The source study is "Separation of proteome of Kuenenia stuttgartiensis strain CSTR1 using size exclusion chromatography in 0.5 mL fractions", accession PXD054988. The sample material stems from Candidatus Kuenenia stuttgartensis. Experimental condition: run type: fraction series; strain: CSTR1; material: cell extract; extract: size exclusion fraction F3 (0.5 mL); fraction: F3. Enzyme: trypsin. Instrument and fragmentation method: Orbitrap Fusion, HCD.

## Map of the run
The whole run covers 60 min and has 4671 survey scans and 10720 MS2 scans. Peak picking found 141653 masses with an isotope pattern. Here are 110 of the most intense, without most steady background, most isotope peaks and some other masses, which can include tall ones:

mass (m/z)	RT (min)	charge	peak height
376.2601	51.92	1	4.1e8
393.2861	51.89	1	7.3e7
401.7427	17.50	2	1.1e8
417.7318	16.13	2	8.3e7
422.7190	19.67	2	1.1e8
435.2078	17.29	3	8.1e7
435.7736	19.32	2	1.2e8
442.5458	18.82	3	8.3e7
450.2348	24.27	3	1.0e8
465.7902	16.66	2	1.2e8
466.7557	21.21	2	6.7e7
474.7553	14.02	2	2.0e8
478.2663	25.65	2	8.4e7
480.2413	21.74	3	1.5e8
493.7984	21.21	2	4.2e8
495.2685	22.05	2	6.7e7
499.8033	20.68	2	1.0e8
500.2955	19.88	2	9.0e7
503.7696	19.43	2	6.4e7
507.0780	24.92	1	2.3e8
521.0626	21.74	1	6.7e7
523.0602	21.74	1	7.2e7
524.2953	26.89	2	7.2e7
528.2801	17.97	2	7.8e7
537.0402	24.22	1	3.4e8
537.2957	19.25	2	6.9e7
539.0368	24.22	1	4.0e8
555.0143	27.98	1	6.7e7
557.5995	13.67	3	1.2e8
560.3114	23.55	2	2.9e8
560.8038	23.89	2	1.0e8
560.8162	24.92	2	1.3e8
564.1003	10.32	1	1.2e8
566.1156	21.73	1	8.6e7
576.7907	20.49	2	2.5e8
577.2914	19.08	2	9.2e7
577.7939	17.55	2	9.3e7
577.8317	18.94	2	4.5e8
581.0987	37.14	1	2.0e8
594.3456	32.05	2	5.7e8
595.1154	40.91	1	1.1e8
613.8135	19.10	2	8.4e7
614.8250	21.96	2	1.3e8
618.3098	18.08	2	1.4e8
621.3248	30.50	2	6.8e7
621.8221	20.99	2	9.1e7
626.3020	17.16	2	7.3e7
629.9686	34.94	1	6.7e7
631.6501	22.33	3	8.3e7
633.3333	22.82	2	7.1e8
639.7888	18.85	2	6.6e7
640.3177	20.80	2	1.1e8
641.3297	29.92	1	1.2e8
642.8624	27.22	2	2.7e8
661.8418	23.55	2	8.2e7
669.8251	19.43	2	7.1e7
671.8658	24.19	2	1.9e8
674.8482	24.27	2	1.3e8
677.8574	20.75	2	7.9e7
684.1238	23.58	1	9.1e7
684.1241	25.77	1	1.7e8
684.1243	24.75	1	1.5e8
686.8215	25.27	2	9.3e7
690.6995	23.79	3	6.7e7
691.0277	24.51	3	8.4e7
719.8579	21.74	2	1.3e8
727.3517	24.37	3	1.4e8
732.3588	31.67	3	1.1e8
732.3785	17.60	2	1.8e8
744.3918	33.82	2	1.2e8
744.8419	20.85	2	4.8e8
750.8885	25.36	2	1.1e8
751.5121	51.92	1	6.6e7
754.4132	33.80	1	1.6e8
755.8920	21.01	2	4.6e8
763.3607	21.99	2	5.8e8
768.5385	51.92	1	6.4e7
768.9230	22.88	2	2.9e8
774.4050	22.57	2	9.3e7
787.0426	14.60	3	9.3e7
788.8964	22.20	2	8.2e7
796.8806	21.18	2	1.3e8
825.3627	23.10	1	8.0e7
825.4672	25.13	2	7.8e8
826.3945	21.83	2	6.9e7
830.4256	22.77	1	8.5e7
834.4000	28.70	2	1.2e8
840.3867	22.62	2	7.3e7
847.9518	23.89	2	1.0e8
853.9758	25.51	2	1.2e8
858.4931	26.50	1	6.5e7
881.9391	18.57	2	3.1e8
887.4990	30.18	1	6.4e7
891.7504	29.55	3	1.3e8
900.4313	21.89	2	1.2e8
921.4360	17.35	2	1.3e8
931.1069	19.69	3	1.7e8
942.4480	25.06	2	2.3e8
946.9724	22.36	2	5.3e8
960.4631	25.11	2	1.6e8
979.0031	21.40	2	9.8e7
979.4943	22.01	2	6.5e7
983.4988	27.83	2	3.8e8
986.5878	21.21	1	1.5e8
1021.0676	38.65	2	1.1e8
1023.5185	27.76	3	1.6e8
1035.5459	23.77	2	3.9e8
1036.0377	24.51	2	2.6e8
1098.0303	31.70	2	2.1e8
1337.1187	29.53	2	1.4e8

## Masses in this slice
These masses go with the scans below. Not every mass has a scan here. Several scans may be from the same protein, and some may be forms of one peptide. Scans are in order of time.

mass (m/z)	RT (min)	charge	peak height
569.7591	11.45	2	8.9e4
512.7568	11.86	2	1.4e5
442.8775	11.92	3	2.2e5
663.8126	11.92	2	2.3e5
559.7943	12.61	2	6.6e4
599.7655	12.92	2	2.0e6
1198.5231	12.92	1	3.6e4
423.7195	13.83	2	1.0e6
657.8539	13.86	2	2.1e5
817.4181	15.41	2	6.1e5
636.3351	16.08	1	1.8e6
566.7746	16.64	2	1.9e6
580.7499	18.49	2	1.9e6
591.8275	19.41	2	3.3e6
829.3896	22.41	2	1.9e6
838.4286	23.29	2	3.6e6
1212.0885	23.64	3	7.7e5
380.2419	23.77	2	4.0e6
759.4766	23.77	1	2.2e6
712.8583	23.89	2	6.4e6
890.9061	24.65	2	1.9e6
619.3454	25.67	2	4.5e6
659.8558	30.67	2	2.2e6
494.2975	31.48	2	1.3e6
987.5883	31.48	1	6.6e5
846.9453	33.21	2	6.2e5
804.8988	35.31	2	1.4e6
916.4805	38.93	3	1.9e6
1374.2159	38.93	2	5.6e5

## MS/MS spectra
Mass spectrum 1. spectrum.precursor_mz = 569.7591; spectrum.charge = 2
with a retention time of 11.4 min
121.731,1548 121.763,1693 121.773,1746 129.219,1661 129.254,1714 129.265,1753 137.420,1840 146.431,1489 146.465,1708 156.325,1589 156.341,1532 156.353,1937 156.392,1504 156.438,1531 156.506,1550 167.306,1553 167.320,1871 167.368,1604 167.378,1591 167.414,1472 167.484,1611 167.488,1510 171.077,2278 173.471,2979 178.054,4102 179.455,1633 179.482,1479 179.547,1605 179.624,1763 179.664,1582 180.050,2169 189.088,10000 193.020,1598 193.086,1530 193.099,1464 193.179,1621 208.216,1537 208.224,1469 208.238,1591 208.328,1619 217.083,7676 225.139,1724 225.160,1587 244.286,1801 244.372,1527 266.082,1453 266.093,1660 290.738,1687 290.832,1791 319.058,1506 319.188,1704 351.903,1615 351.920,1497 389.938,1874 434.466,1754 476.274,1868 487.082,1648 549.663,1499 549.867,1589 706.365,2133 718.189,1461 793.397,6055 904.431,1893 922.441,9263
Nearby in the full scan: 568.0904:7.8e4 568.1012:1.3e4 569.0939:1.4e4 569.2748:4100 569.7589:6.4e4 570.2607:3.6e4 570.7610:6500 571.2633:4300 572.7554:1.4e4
Annotated peaks: 476.27 (y4+); 706.37 (y6+); 793.40 (y7+); 922.44 (y8+); 217.08 (b2+); 904.43 (y8-H2O+); 189.09 (a2+)
Sequences that fit:
  SEESTETVEK: 0.75
  something else: 0.25
From: Cytochrome P460 domain-containing protein (KSMBR1_0260, A0A2C9CAP9, Kuenenia stuttgartiensis), if the peptide is right

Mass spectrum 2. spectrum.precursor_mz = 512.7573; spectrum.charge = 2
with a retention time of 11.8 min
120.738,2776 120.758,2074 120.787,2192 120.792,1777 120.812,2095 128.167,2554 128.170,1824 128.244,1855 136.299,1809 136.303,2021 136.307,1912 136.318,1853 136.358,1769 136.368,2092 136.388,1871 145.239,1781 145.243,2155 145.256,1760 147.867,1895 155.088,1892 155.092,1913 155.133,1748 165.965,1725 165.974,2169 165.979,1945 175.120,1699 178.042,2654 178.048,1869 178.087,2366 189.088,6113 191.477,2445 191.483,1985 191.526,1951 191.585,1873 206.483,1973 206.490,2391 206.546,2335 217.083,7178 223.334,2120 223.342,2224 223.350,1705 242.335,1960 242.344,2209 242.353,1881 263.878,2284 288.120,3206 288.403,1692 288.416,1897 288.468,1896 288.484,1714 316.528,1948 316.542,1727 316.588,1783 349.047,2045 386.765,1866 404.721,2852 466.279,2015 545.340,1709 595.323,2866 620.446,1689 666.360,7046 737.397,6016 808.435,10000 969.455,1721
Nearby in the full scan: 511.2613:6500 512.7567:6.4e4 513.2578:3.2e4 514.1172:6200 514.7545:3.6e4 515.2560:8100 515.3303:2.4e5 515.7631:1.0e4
Annotated peaks: 175.12 (y1+); 466.28 (y3+); 595.32 (y4+); 666.36 (y5+); 737.40 (y6+); 808.44 (y7+); 404.72 (y7++); 217.08 (b2+); 288.12 (b3+); 189.09 (a2+)
Sequences that fit:
  SEAAAEYKR: 0.95
From: DUF11 domain-containing protein (kustd1988, Q1Q072, Kuenenia stuttgartiensis)

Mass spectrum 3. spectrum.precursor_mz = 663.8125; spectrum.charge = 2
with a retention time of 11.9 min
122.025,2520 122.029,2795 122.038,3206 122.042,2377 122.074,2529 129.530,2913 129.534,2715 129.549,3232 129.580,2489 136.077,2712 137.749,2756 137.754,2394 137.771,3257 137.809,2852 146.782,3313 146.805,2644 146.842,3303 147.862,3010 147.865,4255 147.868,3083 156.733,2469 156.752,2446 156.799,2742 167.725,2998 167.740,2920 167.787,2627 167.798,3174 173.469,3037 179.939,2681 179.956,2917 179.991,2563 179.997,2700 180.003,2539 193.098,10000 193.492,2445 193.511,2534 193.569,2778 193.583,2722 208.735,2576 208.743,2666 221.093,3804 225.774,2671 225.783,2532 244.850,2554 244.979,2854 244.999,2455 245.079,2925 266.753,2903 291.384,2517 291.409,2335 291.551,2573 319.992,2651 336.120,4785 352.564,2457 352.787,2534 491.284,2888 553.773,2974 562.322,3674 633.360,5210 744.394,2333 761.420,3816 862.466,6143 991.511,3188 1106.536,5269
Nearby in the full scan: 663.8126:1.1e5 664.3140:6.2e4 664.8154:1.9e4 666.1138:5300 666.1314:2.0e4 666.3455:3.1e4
Annotated peaks: 491.28 (y4+); 562.32 (y5+); 633.36 (y6+); 761.42 (y7+); 862.47 (y8+); 991.51 (y9+); 1106.54 (y10+); 553.77 (y10++); 221.09 (b2+); 336.12 (b3+); 744.39 (y7-NH3+); 193.10 (a2+); 136.08 (immonium Y)
Sequences that fit:
  GYDETQAASEKK: 0.99
From: DUF11 domain-containing protein (kustd1988, Q1Q072, Kuenenia stuttgartiensis)

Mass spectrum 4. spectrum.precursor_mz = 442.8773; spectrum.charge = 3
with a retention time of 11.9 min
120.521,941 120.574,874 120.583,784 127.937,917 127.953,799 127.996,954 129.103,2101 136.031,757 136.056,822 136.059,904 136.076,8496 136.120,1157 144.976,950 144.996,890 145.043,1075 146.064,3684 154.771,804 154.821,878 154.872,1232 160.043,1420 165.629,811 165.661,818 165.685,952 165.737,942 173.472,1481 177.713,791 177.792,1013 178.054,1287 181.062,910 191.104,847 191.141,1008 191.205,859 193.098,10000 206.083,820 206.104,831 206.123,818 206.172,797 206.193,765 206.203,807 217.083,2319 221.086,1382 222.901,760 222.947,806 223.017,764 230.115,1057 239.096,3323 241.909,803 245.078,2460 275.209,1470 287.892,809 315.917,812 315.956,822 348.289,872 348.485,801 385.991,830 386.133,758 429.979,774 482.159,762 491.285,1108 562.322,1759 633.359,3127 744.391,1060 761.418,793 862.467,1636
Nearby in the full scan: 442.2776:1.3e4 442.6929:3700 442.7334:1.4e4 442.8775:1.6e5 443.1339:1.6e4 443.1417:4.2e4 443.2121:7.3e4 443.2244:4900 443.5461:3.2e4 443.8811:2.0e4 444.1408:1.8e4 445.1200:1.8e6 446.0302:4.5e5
Same neutral mass as scan 3, at another charge and at about the same time. Shared peaks include scan 3's y4+, y5+, y6+, y7+ and y8+.
Annotated peaks: 275.21 (y2+); 491.29 (y4+); 562.32 (y5+); 633.36 (y6+); 761.42 (y7+); 862.47 (y8+); 129.10 (y1-H2O+); 744.39 (y7-NH3+); 193.10 (a2+); 230.12 (internal-AAS); 136.08 (immonium Y)
Sequences that fit:
  GYDETQAASEKK: 0.99
From: DUF11 domain-containing protein (kustd1988, Q1Q072, Kuenenia stuttgartiensis)

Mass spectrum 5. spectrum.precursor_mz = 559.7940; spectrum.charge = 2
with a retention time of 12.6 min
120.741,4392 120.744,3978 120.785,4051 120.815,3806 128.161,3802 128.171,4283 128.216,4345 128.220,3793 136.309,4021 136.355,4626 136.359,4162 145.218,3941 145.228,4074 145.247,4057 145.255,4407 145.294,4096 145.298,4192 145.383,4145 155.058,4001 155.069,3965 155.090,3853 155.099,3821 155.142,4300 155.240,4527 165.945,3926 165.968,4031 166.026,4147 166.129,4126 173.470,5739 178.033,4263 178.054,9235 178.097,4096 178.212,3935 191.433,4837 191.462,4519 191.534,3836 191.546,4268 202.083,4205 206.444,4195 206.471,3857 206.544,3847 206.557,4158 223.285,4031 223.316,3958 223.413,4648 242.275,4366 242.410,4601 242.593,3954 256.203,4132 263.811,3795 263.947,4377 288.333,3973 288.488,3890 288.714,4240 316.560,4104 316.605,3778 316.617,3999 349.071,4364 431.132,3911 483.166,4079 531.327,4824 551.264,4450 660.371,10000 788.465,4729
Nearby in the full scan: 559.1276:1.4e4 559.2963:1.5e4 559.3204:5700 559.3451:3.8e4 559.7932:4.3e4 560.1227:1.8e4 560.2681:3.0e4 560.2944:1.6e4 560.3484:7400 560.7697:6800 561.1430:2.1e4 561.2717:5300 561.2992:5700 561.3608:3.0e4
Annotated peaks: 531.33 (y5+); 660.37 (y6+); 788.47 (y7+); 202.08 (b2+)
Sequences that fit:
  SNEKEVVSAR: 0.70
  something else: 0.30
From: DUF11 domain-containing protein (kustd1988, Q1Q072, Kuenenia stuttgartiensis), if the peptide is right

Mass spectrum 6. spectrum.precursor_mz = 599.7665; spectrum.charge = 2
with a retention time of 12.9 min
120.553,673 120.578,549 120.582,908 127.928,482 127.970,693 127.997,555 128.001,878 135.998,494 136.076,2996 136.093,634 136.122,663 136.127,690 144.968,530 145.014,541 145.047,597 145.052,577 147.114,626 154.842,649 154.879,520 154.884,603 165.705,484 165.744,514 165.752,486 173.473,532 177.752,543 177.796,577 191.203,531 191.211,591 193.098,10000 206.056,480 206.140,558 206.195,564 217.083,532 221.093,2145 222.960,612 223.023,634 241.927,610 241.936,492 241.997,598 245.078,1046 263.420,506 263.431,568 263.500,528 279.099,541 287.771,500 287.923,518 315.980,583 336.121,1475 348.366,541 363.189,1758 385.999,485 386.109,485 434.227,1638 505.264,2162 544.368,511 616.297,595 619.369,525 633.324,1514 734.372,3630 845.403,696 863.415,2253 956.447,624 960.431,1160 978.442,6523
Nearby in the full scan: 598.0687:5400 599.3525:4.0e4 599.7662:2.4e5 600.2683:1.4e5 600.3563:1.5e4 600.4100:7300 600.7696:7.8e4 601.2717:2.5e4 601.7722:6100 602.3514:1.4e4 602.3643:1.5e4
Compared with scan 4, this peptide measures about 128.09 Da lighter. Moved by the same mass: scan 4's y2+ to 147.11 (y1+ here), y4+ to 363.19 (y3+ here), y5+ to 434.23 (y4+ here), y6+ to 505.26 (y5+ here), y7+ to 633.32 (y6+ here).
Annotated peaks: 147.11 (y1+); 363.19 (y3+); 434.23 (y4+); 505.26 (y5+); 633.32 (y6+); 734.37 (y7+); 863.42 (y8+); 978.44 (y9+); 221.09 (b2+); 336.12 (b3+); 616.30 (y6-NH3+); 845.40 (y8-H2O+); 960.43 (y9-H2O+); 193.10 (a2+); 217.08 (internal-SE); 245.08 (internal-DE); 279.10 (internal-YD); 136.08 (immonium Y)
Sequences that fit:
  GYDETQAASEK: 0.99
From: DUF11 domain-containing protein (kustd1988, Q1Q072, Kuenenia stuttgartiensis)

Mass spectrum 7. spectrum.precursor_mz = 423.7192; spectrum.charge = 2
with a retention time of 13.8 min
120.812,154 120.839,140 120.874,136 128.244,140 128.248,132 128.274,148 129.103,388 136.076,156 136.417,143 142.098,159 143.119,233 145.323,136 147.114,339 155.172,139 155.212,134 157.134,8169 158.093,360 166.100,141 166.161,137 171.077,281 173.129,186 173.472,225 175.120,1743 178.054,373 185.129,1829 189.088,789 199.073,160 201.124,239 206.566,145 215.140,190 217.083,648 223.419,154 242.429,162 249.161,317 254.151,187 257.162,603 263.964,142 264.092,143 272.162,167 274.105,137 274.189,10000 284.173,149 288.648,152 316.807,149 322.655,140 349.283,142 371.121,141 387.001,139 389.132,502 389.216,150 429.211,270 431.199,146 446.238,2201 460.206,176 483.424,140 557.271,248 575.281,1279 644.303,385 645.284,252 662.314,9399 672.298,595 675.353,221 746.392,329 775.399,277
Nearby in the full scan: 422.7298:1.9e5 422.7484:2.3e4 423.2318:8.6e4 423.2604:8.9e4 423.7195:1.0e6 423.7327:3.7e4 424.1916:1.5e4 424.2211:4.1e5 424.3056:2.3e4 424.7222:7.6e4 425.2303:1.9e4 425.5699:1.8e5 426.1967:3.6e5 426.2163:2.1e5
Annotated peaks: 175.12 (y1+); 274.19 (y2+); 389.22 (y3+); 446.24 (y4+); 575.28 (y5+); 662.31 (y6+); 775.40 (y7+); 185.13 (b2+); 272.16 (b3+); 158.09 (y1-NH3+); 257.16 (y2-NH3+); 429.21 (y4-NH3+); 557.27 (y5-H2O+); 644.30 (y6-H2O+); 645.28 (y6-NH3+); 322.66 (y6-H2O++); 254.15 (b3-H2O+); 157.13 (a2+); 173.13 (internal-LS-CO); 189.09 (internal-SE-CO); 199.07 (internal-SE-H2O); 201.12 (internal-LS); 217.08 (internal-SE); 274.11 (internal-SEG); 389.13 (internal-SEGD)
Sequences that fit:
  ALSEGDVR: 0.99
From: DUF11 domain-containing protein (kustd1988, Q1Q072, Kuenenia stuttgartiensis)

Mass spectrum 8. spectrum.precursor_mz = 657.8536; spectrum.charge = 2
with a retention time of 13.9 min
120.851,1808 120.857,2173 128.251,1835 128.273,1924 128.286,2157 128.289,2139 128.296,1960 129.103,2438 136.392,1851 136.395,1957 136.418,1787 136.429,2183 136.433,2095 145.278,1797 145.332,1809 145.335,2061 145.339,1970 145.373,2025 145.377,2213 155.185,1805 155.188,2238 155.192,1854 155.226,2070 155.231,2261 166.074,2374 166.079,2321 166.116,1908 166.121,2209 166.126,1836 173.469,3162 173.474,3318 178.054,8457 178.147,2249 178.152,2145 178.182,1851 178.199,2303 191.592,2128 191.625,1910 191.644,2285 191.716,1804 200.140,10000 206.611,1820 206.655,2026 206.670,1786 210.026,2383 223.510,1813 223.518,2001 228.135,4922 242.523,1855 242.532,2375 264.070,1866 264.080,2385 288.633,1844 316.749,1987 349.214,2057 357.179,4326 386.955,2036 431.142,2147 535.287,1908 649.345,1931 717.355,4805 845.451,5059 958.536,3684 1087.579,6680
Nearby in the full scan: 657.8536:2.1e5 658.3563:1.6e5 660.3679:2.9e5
Annotated peaks: 717.36 (y6+); 845.45 (y7+); 958.54 (y8+); 1087.58 (y9+); 228.14 (b2+); 357.18 (b3+); 129.10 (y1-H2O+); 535.29 (y9-H2O++); 200.14 (a2+); 649.35 (parent-NH3++)
Sequences that fit:
  NIEIKNEQQAK: 0.90
From: DNA topoisomerase 1 (topA, Q1PYZ6, Kuenenia stuttgartiensis)

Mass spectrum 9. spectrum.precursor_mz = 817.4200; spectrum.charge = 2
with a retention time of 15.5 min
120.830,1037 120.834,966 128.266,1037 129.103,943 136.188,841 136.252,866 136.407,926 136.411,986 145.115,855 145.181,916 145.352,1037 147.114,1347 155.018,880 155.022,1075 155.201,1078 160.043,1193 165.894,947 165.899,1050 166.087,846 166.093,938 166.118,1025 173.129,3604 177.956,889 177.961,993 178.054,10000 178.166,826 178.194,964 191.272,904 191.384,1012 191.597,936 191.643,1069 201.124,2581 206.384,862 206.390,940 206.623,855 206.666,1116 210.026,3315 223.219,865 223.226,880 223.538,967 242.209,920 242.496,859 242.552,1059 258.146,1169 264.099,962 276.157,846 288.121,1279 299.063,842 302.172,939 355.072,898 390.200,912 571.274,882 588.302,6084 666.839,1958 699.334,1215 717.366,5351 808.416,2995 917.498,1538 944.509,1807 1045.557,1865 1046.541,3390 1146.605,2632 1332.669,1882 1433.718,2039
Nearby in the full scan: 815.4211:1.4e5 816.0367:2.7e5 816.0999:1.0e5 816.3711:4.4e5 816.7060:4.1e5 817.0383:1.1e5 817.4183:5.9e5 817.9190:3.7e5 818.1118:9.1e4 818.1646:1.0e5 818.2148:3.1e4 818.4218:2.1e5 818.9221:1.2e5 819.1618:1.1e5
Annotated peaks: 147.11 (y1+); 276.16 (y2+); 390.20 (y3+); 588.30 (y5+); 944.51 (y8+); 1045.56 (y9+); 1146.61 (y10+); 1332.67 (y12+); 666.84 (y12++); 1433.72 (y13+); 717.37 (y13++); 201.12 (b2+); 302.17 (b3+); 917.50 (b9+); 1046.54 (b10+); 129.10 (y1-H2O+); 258.15 (y2-H2O+); 699.33 (y6-H2O+); 571.27 (b6-H2O+); 173.13 (a2+); 808.42 (parent-H2O++); 288.12 (internal-TGE)
Sequences that fit:
  SLTGETTKVEPTNEK: 0.99
From: DNA topoisomerase 1 (topA, Q1PYZ6, Kuenenia stuttgartiensis)

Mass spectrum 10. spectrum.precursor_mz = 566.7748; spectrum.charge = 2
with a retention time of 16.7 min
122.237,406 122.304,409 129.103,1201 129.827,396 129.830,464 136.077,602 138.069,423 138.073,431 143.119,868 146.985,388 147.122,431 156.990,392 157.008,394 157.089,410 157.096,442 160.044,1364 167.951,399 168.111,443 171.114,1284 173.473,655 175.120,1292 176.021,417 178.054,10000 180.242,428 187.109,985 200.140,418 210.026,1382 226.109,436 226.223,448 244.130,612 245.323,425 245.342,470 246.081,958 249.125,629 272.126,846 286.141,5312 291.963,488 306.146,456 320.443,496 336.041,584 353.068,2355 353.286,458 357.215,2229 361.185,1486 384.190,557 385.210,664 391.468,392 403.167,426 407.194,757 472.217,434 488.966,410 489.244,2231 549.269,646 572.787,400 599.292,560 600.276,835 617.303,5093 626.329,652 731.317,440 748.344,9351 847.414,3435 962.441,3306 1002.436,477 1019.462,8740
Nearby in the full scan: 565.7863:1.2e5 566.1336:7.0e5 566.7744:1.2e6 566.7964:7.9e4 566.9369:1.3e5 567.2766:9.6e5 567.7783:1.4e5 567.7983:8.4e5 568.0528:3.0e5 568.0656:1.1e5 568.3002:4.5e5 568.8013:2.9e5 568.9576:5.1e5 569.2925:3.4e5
Annotated peaks: 175.12 (y1+); 361.19 (y3+); 489.24 (y4+); 617.30 (y5+); 748.34 (y6+); 847.41 (y7+); 962.44 (y8+); 1019.46 (y9+); 171.11 (b2+); 286.14 (b3+); 385.21 (b4+); 472.22 (y4-NH3+); 599.29 (y5-H2O+); 600.28 (y5-NH3+); 731.32 (y6-NH3+); 1002.44 (y9-NH3+); 143.12 (a2+); 357.22 (a4+); 272.13 (internal-GDV); 403.17 (internal-GDVM)
Sequences that fit:
  IGDVMQQGER: 0.99
From: Phosphatidylserine decarboxylase proenzyme (psd, Q1Q0V2, Kuenenia stuttgartiensis)

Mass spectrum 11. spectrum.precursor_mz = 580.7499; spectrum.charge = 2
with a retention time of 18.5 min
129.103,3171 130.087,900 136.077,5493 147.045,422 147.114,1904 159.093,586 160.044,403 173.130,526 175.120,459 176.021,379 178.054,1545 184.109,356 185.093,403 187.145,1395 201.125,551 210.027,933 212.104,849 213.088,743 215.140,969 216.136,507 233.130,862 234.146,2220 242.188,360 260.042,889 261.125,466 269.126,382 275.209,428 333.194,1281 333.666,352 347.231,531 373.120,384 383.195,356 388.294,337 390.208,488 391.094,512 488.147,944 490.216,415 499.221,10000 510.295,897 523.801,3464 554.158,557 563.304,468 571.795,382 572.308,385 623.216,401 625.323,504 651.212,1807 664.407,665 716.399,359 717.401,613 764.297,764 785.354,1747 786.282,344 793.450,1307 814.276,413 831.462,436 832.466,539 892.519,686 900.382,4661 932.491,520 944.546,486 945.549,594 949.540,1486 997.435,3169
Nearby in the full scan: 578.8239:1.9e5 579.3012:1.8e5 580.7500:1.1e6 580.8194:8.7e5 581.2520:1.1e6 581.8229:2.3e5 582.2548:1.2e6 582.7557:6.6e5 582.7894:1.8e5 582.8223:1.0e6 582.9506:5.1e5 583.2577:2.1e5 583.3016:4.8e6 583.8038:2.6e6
Annotated peaks: 147.11 (y1+); 234.15 (y2+); 347.23 (y3+); 510.30 (y4+); 625.32 (y5+); 785.35 (y6+); 900.38 (y7+); 997.44 (y8+); 499.22 (y8++); 261.13 (b2+); 651.21 (b5+); 814.28 (b6+); 129.10 (y1-H2O+); 130.09 (y1-NH3+); 216.14 (y2-H2O+); 490.22 (y8-H2O++); 233.13 (a2+); 623.22 (a5+); 786.28 (a6+); 173.13 (internal-IS-CO); 185.09 (internal-PD-CO); 201.13 (internal-IS); 213.09 (internal-PD); 373.12 (internal-PDC(cam)); 391.09 (internal-DC(cam)D); 488.15 (internal-PDC(cam)D); 554.16 (internal-DC(cam)DY); 764.30 (internal-PDC(cam)DYI); 136.08 (immonium Y)
Sequences that fit:
  YPDC(cam)DYISK: 0.99
From: DNA topoisomerase 1 (topA, Q1PYZ6, Kuenenia stuttgartiensis)

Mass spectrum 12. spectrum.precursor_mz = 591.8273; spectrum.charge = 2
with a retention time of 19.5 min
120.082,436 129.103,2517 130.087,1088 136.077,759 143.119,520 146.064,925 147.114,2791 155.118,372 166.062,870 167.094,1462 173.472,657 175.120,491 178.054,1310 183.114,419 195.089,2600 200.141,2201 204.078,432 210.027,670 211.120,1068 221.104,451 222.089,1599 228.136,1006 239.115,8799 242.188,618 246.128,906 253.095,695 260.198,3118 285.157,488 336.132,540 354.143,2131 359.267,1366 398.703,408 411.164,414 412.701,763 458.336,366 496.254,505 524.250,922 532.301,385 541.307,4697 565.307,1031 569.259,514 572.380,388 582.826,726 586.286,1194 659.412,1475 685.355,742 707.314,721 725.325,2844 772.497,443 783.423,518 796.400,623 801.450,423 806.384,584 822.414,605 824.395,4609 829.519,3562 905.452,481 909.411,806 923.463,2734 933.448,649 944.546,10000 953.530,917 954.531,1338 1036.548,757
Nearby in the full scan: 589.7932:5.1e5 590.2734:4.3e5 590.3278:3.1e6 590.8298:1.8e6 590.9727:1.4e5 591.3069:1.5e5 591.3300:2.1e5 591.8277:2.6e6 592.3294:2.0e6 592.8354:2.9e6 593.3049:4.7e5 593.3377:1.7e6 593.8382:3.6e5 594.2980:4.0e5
Annotated peaks: 147.11 (y1+); 260.20 (y2+); 359.27 (y3+); 458.34 (y4+); 572.38 (y5+); 659.41 (y6+); 772.50 (y7+); 829.52 (y8+); 944.55 (y9+); 541.31 (y10++); 239.12 (b2+); 354.14 (b3+); 411.16 (b4+); 524.25 (b5+); 725.33 (b7+); 824.40 (b8+); 412.70 (b8++); 923.46 (b9+); 1036.55 (b10+); 129.10 (y1-H2O+); 130.09 (y1-NH3+); 242.19 (y2-H2O+); 532.30 (y10-H2O++); 221.10 (b2-H2O+); 336.13 (b3-H2O+); 707.31 (b7-H2O+); 806.38 (b8-H2O+); 905.45 (b9-H2O+); 211.12 (a2+); 496.25 (a5+); 796.40 (a8+); 582.83 (parent-H2O++); 253.10 (internal-HD)
Sequences that fit:
  THDGLSNVVLK: 0.99
From: DUF11 domain-containing protein (kustd1988, Q1Q072, Kuenenia stuttgartiensis)

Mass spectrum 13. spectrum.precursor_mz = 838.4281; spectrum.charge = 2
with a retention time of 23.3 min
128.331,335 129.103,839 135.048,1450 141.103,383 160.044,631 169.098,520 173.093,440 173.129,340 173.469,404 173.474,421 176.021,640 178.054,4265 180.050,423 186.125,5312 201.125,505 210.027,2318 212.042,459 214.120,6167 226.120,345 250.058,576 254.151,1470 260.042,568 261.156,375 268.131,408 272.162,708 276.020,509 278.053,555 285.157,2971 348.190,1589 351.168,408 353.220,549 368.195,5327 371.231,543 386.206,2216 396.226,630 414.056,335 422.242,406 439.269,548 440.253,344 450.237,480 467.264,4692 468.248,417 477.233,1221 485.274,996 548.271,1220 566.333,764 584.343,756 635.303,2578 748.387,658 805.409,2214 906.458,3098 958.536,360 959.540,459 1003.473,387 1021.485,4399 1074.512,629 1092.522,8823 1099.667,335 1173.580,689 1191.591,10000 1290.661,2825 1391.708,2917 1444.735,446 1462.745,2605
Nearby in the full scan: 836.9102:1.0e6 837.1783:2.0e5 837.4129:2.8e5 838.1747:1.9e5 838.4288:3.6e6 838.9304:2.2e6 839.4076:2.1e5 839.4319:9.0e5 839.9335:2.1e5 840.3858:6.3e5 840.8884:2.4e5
Annotated peaks: 261.16 (y2+); 348.19 (y3+); 477.23 (y4+); 548.27 (y5+); 635.30 (y6+); 748.39 (y7+); 805.41 (y8+); 906.46 (y9+); 1021.49 (y10+); 1092.52 (y11+); 1191.59 (y12+); 1290.66 (y13+); 1391.71 (y14+); 1462.75 (y15+); 214.12 (b2+); 285.16 (b3+); 386.21 (b4+); 485.27 (b5+); 584.34 (b6+); 129.10 (y1-H2O+); 1003.47 (y10-H2O+); 1074.51 (y11-H2O+); 1173.58 (y12-H2O+); 1444.74 (y15-H2O+); 268.13 (b3-NH3+); 368.20 (b4-H2O+); 467.26 (b5-H2O+); 468.25 (b5-NH3+); 566.33 (b6-H2O+); 186.13 (a2+); 173.09 (internal-AT); 173.13 (internal-TV-CO); 201.13 (internal-TV); 254.15 (internal-VAT-H2O); 272.16 (internal-VAT); 371.23 (internal-VATV)
Sequences that fit:
  NVATVVADTGLSAESNK: 0.99
From: DUF11 domain-containing protein (kustd1988, Q1Q072, Kuenenia stuttgartiensis)

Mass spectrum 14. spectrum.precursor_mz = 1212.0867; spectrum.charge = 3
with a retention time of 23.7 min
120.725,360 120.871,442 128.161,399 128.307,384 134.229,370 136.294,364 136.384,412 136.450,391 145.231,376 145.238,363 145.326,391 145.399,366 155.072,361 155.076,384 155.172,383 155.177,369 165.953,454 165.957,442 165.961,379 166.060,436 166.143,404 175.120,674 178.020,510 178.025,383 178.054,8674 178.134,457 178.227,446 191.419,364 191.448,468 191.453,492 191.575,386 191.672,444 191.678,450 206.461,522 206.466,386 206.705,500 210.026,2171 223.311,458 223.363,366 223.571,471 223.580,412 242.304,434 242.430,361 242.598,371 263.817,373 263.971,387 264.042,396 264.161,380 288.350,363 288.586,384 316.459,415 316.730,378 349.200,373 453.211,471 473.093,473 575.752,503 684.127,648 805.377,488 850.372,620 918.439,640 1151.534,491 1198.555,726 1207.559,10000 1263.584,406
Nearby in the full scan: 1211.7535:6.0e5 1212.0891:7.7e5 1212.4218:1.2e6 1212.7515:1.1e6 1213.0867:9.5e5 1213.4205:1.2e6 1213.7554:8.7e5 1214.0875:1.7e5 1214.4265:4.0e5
Annotated peaks: no ion series assigned
Sequences that fit: no peptide assigned

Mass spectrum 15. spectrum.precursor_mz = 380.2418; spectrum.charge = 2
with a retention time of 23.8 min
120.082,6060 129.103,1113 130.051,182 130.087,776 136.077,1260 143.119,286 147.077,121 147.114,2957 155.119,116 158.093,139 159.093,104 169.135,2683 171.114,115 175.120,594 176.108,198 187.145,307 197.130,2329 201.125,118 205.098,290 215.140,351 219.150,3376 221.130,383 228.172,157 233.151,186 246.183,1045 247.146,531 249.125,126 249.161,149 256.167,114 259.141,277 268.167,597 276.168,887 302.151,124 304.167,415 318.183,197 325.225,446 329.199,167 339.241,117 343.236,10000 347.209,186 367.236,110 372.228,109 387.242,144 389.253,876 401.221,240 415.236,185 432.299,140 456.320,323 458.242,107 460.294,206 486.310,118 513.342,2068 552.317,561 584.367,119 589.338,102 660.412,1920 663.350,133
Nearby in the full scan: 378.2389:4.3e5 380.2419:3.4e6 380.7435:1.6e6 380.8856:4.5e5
Annotated peaks: 147.11 (y1+); 246.18 (y2+); 343.24 (y3+); 456.32 (y4+); 513.34 (y5+); 660.41 (y6+); 247.15 (b2+); 304.17 (b3+); 129.10 (y1-H2O+); 130.09 (y1-NH3+); 228.17 (y2-H2O+); 325.23 (y3-H2O+); 219.15 (a2+); 143.12 (internal-GI-CO); 169.14 (internal-PV-CO); 171.11 (internal-GI); 197.13 (internal-PV); 205.10 (internal-FG); 268.17 (internal-GIP); 318.18 (internal-FGI); 367.24 (internal-GIPV); 415.24 (internal-FGIP); 120.08 (immonium F)
Sequences that fit:
  VFGIPVK: 0.99
From: DUF11 domain-containing protein (kustd1988, Q1Q072, Kuenenia stuttgartiensis)

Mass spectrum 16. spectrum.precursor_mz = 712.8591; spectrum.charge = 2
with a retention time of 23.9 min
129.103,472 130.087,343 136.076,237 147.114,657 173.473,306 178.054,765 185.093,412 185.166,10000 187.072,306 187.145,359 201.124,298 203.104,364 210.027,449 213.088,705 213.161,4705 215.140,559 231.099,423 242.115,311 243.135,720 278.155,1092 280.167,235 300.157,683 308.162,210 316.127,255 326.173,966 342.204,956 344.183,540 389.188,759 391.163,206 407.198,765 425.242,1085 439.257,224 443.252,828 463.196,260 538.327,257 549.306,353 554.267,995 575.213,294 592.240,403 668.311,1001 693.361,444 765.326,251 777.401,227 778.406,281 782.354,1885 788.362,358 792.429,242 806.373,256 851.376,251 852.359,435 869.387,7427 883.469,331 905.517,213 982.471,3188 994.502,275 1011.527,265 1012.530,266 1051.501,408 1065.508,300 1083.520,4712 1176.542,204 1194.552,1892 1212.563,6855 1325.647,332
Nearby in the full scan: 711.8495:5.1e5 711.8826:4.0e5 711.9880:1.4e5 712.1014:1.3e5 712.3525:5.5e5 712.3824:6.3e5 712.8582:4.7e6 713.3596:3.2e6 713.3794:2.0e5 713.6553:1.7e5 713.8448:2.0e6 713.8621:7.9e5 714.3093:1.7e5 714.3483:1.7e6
Annotated peaks: 147.11 (y1+); 278.16 (y2+); 407.20 (y3+); 554.27 (y4+); 668.31 (y5+); 782.35 (y6+); 869.39 (y7+); 982.47 (y8+); 1083.52 (y9+); 1212.56 (y10+); 1325.65 (y11+); 213.16 (b2+); 342.20 (b3+); 443.25 (b4+); 129.10 (y1-H2O+); 130.09 (y1-NH3+); 389.19 (y3-H2O+); 765.33 (y6-NH3+); 851.38 (y7-H2O+); 852.36 (y7-NH3+); 1065.51 (y9-H2O+); 1194.55 (y10-H2O+); 425.24 (b4-H2O+); 538.33 (b5-H2O+); 185.17 (a2+); 187.15 (internal-TL-CO); 201.12 (internal-LS); 203.10 (internal-ET-CO); 213.09 (internal-ET-H2O); 215.14 (internal-TL); 231.10 (internal-ET); 243.14 (internal-IE); 316.13 (internal-SNN); 326.17 (internal-IET-H2O); 344.18 (internal-IET); 391.16 (internal-NFE); 463.20 (internal-SNNF)
Sequences that fit:
  VIETLSNNFEMK: 0.99
From: DUF11 domain-containing protein (kustd1988, Q1Q072, Kuenenia stuttgartiensis)

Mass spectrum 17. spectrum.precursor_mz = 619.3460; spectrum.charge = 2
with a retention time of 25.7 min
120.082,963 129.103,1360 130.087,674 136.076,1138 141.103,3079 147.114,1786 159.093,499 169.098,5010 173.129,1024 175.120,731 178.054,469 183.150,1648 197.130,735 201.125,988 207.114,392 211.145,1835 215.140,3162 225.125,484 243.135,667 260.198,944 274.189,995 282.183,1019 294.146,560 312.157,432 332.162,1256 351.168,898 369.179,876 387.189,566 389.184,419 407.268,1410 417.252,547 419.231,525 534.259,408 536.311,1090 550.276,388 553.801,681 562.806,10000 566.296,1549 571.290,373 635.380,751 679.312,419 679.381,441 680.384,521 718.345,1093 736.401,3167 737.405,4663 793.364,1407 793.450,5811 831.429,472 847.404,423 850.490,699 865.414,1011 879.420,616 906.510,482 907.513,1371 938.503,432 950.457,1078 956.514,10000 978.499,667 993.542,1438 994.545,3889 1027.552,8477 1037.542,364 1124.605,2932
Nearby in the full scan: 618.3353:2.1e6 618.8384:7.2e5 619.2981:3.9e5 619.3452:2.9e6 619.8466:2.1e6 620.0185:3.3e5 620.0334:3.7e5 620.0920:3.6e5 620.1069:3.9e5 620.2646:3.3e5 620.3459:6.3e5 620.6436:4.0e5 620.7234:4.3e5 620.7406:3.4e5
Annotated peaks: 147.11 (y1+); 260.20 (y2+); 407.27 (y3+); 536.31 (y4+); 635.38 (y5+); 793.45 (y7+); 956.51 (y8+); 1027.55 (y9+); 1124.61 (y10+); 562.81 (y10++); 211.15 (b2+); 282.18 (b3+); 831.43 (b8+); 978.50 (b9+); 129.10 (y1-H2O+); 130.09 (y1-NH3+); 938.50 (y8-H2O+); 553.80 (y10-H2O++); 183.15 (a2+); 141.10 (internal-PA-CO); 169.10 (internal-PA); 173.13 (internal-TV-CO); 201.13 (internal-TV); 332.16 (internal-PAY); 389.18 (internal-PAYG); 120.08 (immonium F); 136.08 (immonium Y)
Sequences that fit:
  IPAYGTVEFIK: 0.99
From: Phosphatidylserine decarboxylase proenzyme (psd, Q1Q0V2, Kuenenia stuttgartiensis)
Apparently also in the isolation window: ELSGLGIYEVR/2 at m/z 618.33, with 175.12 (y1+); 243.14 (b2+); 274.19 (y2+); 387.19 (b4+); 566.30 (y4+); 679.38 (y5+); 736.40 (y6+); 906.51 (y8+); 993.54 (y9+)

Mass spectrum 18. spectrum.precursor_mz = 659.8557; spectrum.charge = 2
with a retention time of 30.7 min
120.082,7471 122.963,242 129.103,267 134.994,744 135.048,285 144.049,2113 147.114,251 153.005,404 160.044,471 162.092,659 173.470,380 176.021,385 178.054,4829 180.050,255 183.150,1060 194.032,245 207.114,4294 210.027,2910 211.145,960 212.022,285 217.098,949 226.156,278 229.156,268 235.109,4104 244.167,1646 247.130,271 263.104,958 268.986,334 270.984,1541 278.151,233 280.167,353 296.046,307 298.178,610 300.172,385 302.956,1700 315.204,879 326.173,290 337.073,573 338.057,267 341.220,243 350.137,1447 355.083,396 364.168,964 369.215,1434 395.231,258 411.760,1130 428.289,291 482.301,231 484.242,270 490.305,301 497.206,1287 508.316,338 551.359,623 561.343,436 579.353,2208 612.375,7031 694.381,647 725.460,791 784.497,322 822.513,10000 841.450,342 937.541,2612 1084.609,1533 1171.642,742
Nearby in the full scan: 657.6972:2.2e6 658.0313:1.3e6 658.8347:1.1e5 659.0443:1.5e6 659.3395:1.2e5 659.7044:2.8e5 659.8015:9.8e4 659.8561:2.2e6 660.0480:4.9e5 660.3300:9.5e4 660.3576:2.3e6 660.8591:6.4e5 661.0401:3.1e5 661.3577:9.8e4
Annotated peaks: 147.11 (y1+); 244.17 (y2+); 315.20 (y3+); 428.29 (y4+); 612.38 (y6+); 725.46 (y7+); 822.51 (y8+); 411.76 (y8++); 937.54 (y9+); 1084.61 (y10+); 1171.64 (y11+); 235.11 (b2+); 497.21 (b4+); 129.10 (y1-H2O+); 226.16 (y2-H2O+); 298.18 (y3-NH3+); 217.10 (b2-H2O+); 364.17 (b3-H2O+); 207.11 (a2+); 183.15 (internal-PL-CO); 211.15 (internal-PL); 263.10 (internal-FD); 326.17 (internal-DPL); 350.14 (internal-SFD); 369.22 (internal-PSLA); 395.23 (internal-PLPS); 508.32 (internal-PLPSL); 579.35 (internal-PLPSLA); 120.08 (immonium F)
Sequences that fit:
  FSFDPLPSLAPK: 0.99
From: DUF11 domain-containing protein (kustd1988, Q1Q072, Kuenenia stuttgartiensis)

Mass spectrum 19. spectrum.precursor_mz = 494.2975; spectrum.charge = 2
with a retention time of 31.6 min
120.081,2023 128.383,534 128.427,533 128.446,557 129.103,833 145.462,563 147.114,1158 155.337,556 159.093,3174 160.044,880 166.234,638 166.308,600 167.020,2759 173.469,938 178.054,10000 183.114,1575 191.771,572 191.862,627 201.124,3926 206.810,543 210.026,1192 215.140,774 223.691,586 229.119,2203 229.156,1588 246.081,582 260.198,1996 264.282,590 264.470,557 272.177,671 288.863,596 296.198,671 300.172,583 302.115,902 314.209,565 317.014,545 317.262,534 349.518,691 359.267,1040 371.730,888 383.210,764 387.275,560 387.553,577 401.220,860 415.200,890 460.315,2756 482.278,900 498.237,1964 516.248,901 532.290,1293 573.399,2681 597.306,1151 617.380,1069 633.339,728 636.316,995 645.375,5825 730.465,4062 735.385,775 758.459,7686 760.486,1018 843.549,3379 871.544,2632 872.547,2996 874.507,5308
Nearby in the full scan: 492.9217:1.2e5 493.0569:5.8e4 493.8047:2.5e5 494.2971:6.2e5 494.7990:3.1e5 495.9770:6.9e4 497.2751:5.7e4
Annotated peaks: 147.11 (y1+); 260.20 (y2+); 359.27 (y3+); 460.32 (y4+); 573.40 (y5+); 874.51 (y7+); 229.12 (b2+); 415.20 (b3+); 129.10 (y1-H2O+); 371.73 (y6-NH3++); 201.12 (a2+); 296.20 (internal-LTV-H2O); 314.21 (internal-LTV); 383.21 (internal-WLT-H2O); 401.22 (internal-WLT); 516.25 (internal-DWLT); 159.09 (immonium W)
Sequences that fit:
  IDWLTVLK: 0.99
From: DNA topoisomerase 1 (topA, Q1PYZ6, Kuenenia stuttgartiensis)

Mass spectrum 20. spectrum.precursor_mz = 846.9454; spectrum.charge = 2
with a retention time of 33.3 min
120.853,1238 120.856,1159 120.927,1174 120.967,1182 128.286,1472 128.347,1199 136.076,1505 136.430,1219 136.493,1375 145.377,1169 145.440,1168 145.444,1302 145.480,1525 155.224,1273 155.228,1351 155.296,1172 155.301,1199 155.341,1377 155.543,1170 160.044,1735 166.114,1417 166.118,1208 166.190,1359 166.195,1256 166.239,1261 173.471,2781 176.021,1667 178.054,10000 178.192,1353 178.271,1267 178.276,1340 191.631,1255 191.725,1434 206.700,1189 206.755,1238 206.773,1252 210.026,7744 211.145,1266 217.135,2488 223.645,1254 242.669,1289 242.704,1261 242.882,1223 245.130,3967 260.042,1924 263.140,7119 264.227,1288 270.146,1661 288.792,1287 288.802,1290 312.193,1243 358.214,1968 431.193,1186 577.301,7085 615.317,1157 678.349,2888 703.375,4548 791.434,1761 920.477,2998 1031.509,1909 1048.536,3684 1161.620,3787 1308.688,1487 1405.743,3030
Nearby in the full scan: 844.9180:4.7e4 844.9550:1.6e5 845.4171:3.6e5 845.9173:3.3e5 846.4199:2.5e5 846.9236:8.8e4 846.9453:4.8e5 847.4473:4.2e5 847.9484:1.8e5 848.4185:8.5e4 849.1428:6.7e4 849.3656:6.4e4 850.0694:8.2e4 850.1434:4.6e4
Annotated peaks: 577.30 (y5+); 678.35 (y6+); 791.43 (y7+); 920.48 (y8+); 1048.54 (y9+); 1161.62 (y10+); 1308.69 (y11+); 1405.74 (y12+); 703.38 (y12++); 1031.51 (y9-NH3+); 270.15 (b3-H2O+); 312.19 (internal-LTP); 358.21 (internal-LPF); 431.19 (internal-PAFD); 615.32 (internal-PFIQE)
Sequences that fit:
  SSLPFIQELTPAFDK: 0.99
From: Spore protein YkvP/CgeB glycosyl transferase-like domain-containing protein (KsCSTR_32440, A0A2C9CB32, Kuenenia stuttgartiensis)

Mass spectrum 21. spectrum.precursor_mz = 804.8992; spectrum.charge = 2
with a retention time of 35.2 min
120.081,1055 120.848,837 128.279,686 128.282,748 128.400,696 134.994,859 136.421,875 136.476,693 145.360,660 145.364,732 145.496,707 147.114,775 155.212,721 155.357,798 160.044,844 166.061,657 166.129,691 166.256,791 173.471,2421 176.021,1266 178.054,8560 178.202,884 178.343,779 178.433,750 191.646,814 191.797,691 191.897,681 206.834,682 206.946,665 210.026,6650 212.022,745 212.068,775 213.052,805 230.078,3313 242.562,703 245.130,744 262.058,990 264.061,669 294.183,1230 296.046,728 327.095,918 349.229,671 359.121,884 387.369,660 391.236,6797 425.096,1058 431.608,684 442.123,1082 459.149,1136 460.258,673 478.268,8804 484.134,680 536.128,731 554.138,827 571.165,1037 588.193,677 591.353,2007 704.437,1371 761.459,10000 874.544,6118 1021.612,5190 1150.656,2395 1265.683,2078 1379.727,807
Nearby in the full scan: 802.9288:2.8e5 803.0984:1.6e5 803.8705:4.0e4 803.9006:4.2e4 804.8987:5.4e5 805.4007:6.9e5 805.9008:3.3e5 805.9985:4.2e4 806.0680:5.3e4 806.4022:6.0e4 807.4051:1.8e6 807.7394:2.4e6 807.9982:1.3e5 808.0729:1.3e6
Annotated peaks: 147.11 (y1+); 1265.68 (y10+); 1379.73 (y11+); 230.08 (b2+); 212.07 (b2-H2O+); 213.05 (b2-NH3+); 327.10 (b3-NH3+); 120.08 (immonium F)
Sequences that fit:
  DNNC(cam)FAERRSVLK: 0.35
  something else: 0.65
From: 3-deoxy-D-manno-octulosonic-acid kinase (KsCSTR_40770, Q1Q7K4, Kuenenia stuttgartiensis), if the peptide is right

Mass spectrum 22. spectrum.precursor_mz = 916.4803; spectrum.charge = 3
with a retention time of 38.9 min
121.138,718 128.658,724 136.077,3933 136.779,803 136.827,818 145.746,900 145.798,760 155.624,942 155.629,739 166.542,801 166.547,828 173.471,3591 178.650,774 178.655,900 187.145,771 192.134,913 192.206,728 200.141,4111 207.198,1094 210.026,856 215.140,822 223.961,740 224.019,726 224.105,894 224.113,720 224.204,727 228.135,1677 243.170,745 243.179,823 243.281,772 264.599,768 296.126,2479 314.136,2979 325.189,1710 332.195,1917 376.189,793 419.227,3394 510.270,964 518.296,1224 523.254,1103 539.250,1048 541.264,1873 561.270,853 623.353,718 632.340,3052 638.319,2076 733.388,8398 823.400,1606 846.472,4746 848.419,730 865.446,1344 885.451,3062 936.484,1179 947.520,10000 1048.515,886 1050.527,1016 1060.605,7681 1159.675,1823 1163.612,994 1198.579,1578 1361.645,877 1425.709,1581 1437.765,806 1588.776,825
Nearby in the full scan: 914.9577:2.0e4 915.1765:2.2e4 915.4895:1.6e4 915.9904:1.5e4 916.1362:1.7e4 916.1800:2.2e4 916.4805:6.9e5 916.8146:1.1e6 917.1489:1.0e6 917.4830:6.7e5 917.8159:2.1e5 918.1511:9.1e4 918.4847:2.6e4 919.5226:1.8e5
Annotated peaks: 332.20 (y3+); 419.23 (y4+); 518.30 (y5+); 632.34 (y6+); 733.39 (y7+); 846.47 (y8+); 947.52 (y9+); 1060.61 (y10+); 1159.68 (y11+); 1437.77 (y13+); 228.14 (b2+); 325.19 (b3+); 541.26 (b5+); 638.32 (b6+); 865.45 (b8+); 1050.53 (b10+); 1163.61 (b11+); 1425.71 (b13+); 1588.78 (b14+); 523.25 (b5-H2O+); 848.42 (b8-NH3+); 200.14 (a2+); 187.15 (internal-IT-CO); 215.14 (internal-IT); 296.13 (internal-PSE-H2O); 314.14 (internal-PSE); 376.19 (internal-LFD); 510.27 (internal-PQVGQ); 539.25 (internal-LFDY); 623.35 (internal-PQVGQL); 136.08 (immonium Y)
Sequences that fit:
  NLPSEPQVGQLFDYVITITNVSGQK: 0.99
From: DUF11 domain-containing protein (kustd1988, Q1Q072, Kuenenia stuttgartiensis)

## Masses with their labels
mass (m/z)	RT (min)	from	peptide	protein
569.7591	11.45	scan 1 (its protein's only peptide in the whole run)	SEESTETVEK (uncertain)	Cytochrome P460 domain-containing protein (A0A2C9CAP9), if the peptide is right (rests on one peptide)
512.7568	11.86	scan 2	SEAAAEYKR	DUF11 domain-containing protein (Q1Q072)
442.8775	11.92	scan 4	GYDETQAASEKK	DUF11 domain-containing protein (Q1Q072)
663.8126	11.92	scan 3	GYDETQAASEKK	DUF11 domain-containing protein (Q1Q072)
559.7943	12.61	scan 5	SNEKEVVSAR (uncertain)	DUF11 domain-containing protein (Q1Q072), if the peptide is right
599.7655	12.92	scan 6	GYDETQAASEK	DUF11 domain-containing protein (Q1Q072)
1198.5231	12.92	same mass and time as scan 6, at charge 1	GYDETQAASEK	DUF11 domain-containing protein (Q1Q072)
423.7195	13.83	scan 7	ALSEGDVR	DUF11 domain-containing protein (Q1Q072)
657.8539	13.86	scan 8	NIEIKNEQQAK	topA
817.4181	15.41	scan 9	SLTGETTKVEPTNEK	topA
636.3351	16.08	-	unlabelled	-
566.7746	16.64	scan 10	IGDVMQQGER	psd
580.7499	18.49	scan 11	YPDC(cam)DYISK	topA
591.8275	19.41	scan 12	THDGLSNVVLK	DUF11 domain-containing protein (Q1Q072)
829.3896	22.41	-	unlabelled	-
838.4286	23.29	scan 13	NVATVVADTGLSAESNK	DUF11 domain-containing protein (Q1Q072)
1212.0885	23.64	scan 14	unlabelled	-
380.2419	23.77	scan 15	VFGIPVK	DUF11 domain-containing protein (Q1Q072)
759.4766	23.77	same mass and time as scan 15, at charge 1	VFGIPVK	DUF11 domain-containing protein (Q1Q072)
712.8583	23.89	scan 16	VIETLSNNFEMK	DUF11 domain-containing protein (Q1Q072)
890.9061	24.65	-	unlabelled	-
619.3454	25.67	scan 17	IPAYGTVEFIK	psd
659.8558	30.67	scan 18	FSFDPLPSLAPK	DUF11 domain-containing protein (Q1Q072)
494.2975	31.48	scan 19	IDWLTVLK	topA
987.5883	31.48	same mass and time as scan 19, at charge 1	IDWLTVLK	topA
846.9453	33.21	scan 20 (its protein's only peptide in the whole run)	SSLPFIQELTPAFDK	Spore protein YkvP/CgeB glycosyl transferase-like domain-containing protein (A0A2C9CB32) (rests on one peptide)
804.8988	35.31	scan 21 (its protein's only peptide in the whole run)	DNNC(cam)FAERRSVLK (only a guess)	3-deoxy-D-manno-octulosonic-acid kinase (Q1Q7K4), if the peptide is right (rests on one peptide)
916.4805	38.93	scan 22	NLPSEPQVGQLFDYVITITNVSGQK	DUF11 domain-containing protein (Q1Q072)
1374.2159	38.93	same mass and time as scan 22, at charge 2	NLPSEPQVGQLFDYVITITNVSGQK	DUF11 domain-containing protein (Q1Q072)

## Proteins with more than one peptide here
- Scans 2, 3, 4, 6, 7, 12, 13, 15, 16, 18 and 22: 10 peptides of DUF11 domain-containing protein (kustd1988, Q1Q072, Kuenenia stuttgartiensis). These scans cover residues 50-61, 70-78, 94-118, 124-135, 166-172, 245-255, 281-297, 485-496 and 507-514 of its 538 residues. Scan 5 may belong here too.
- Scans 8, 9, 11 and 19: 4 peptides of DNA topoisomerase 1 (topA, Q1PYZ6, Kuenenia stuttgartiensis). These scans cover residues 226-236, 549-556, 666-680 and 745-753 of its 773 residues.
- Scans 10 and 17: 2 peptides of Phosphatidylserine decarboxylase proenzyme (psd, Q1Q0V2, Kuenenia stuttgartiensis). These scans cover residues 104-114 and 167-176 of its 225 residues.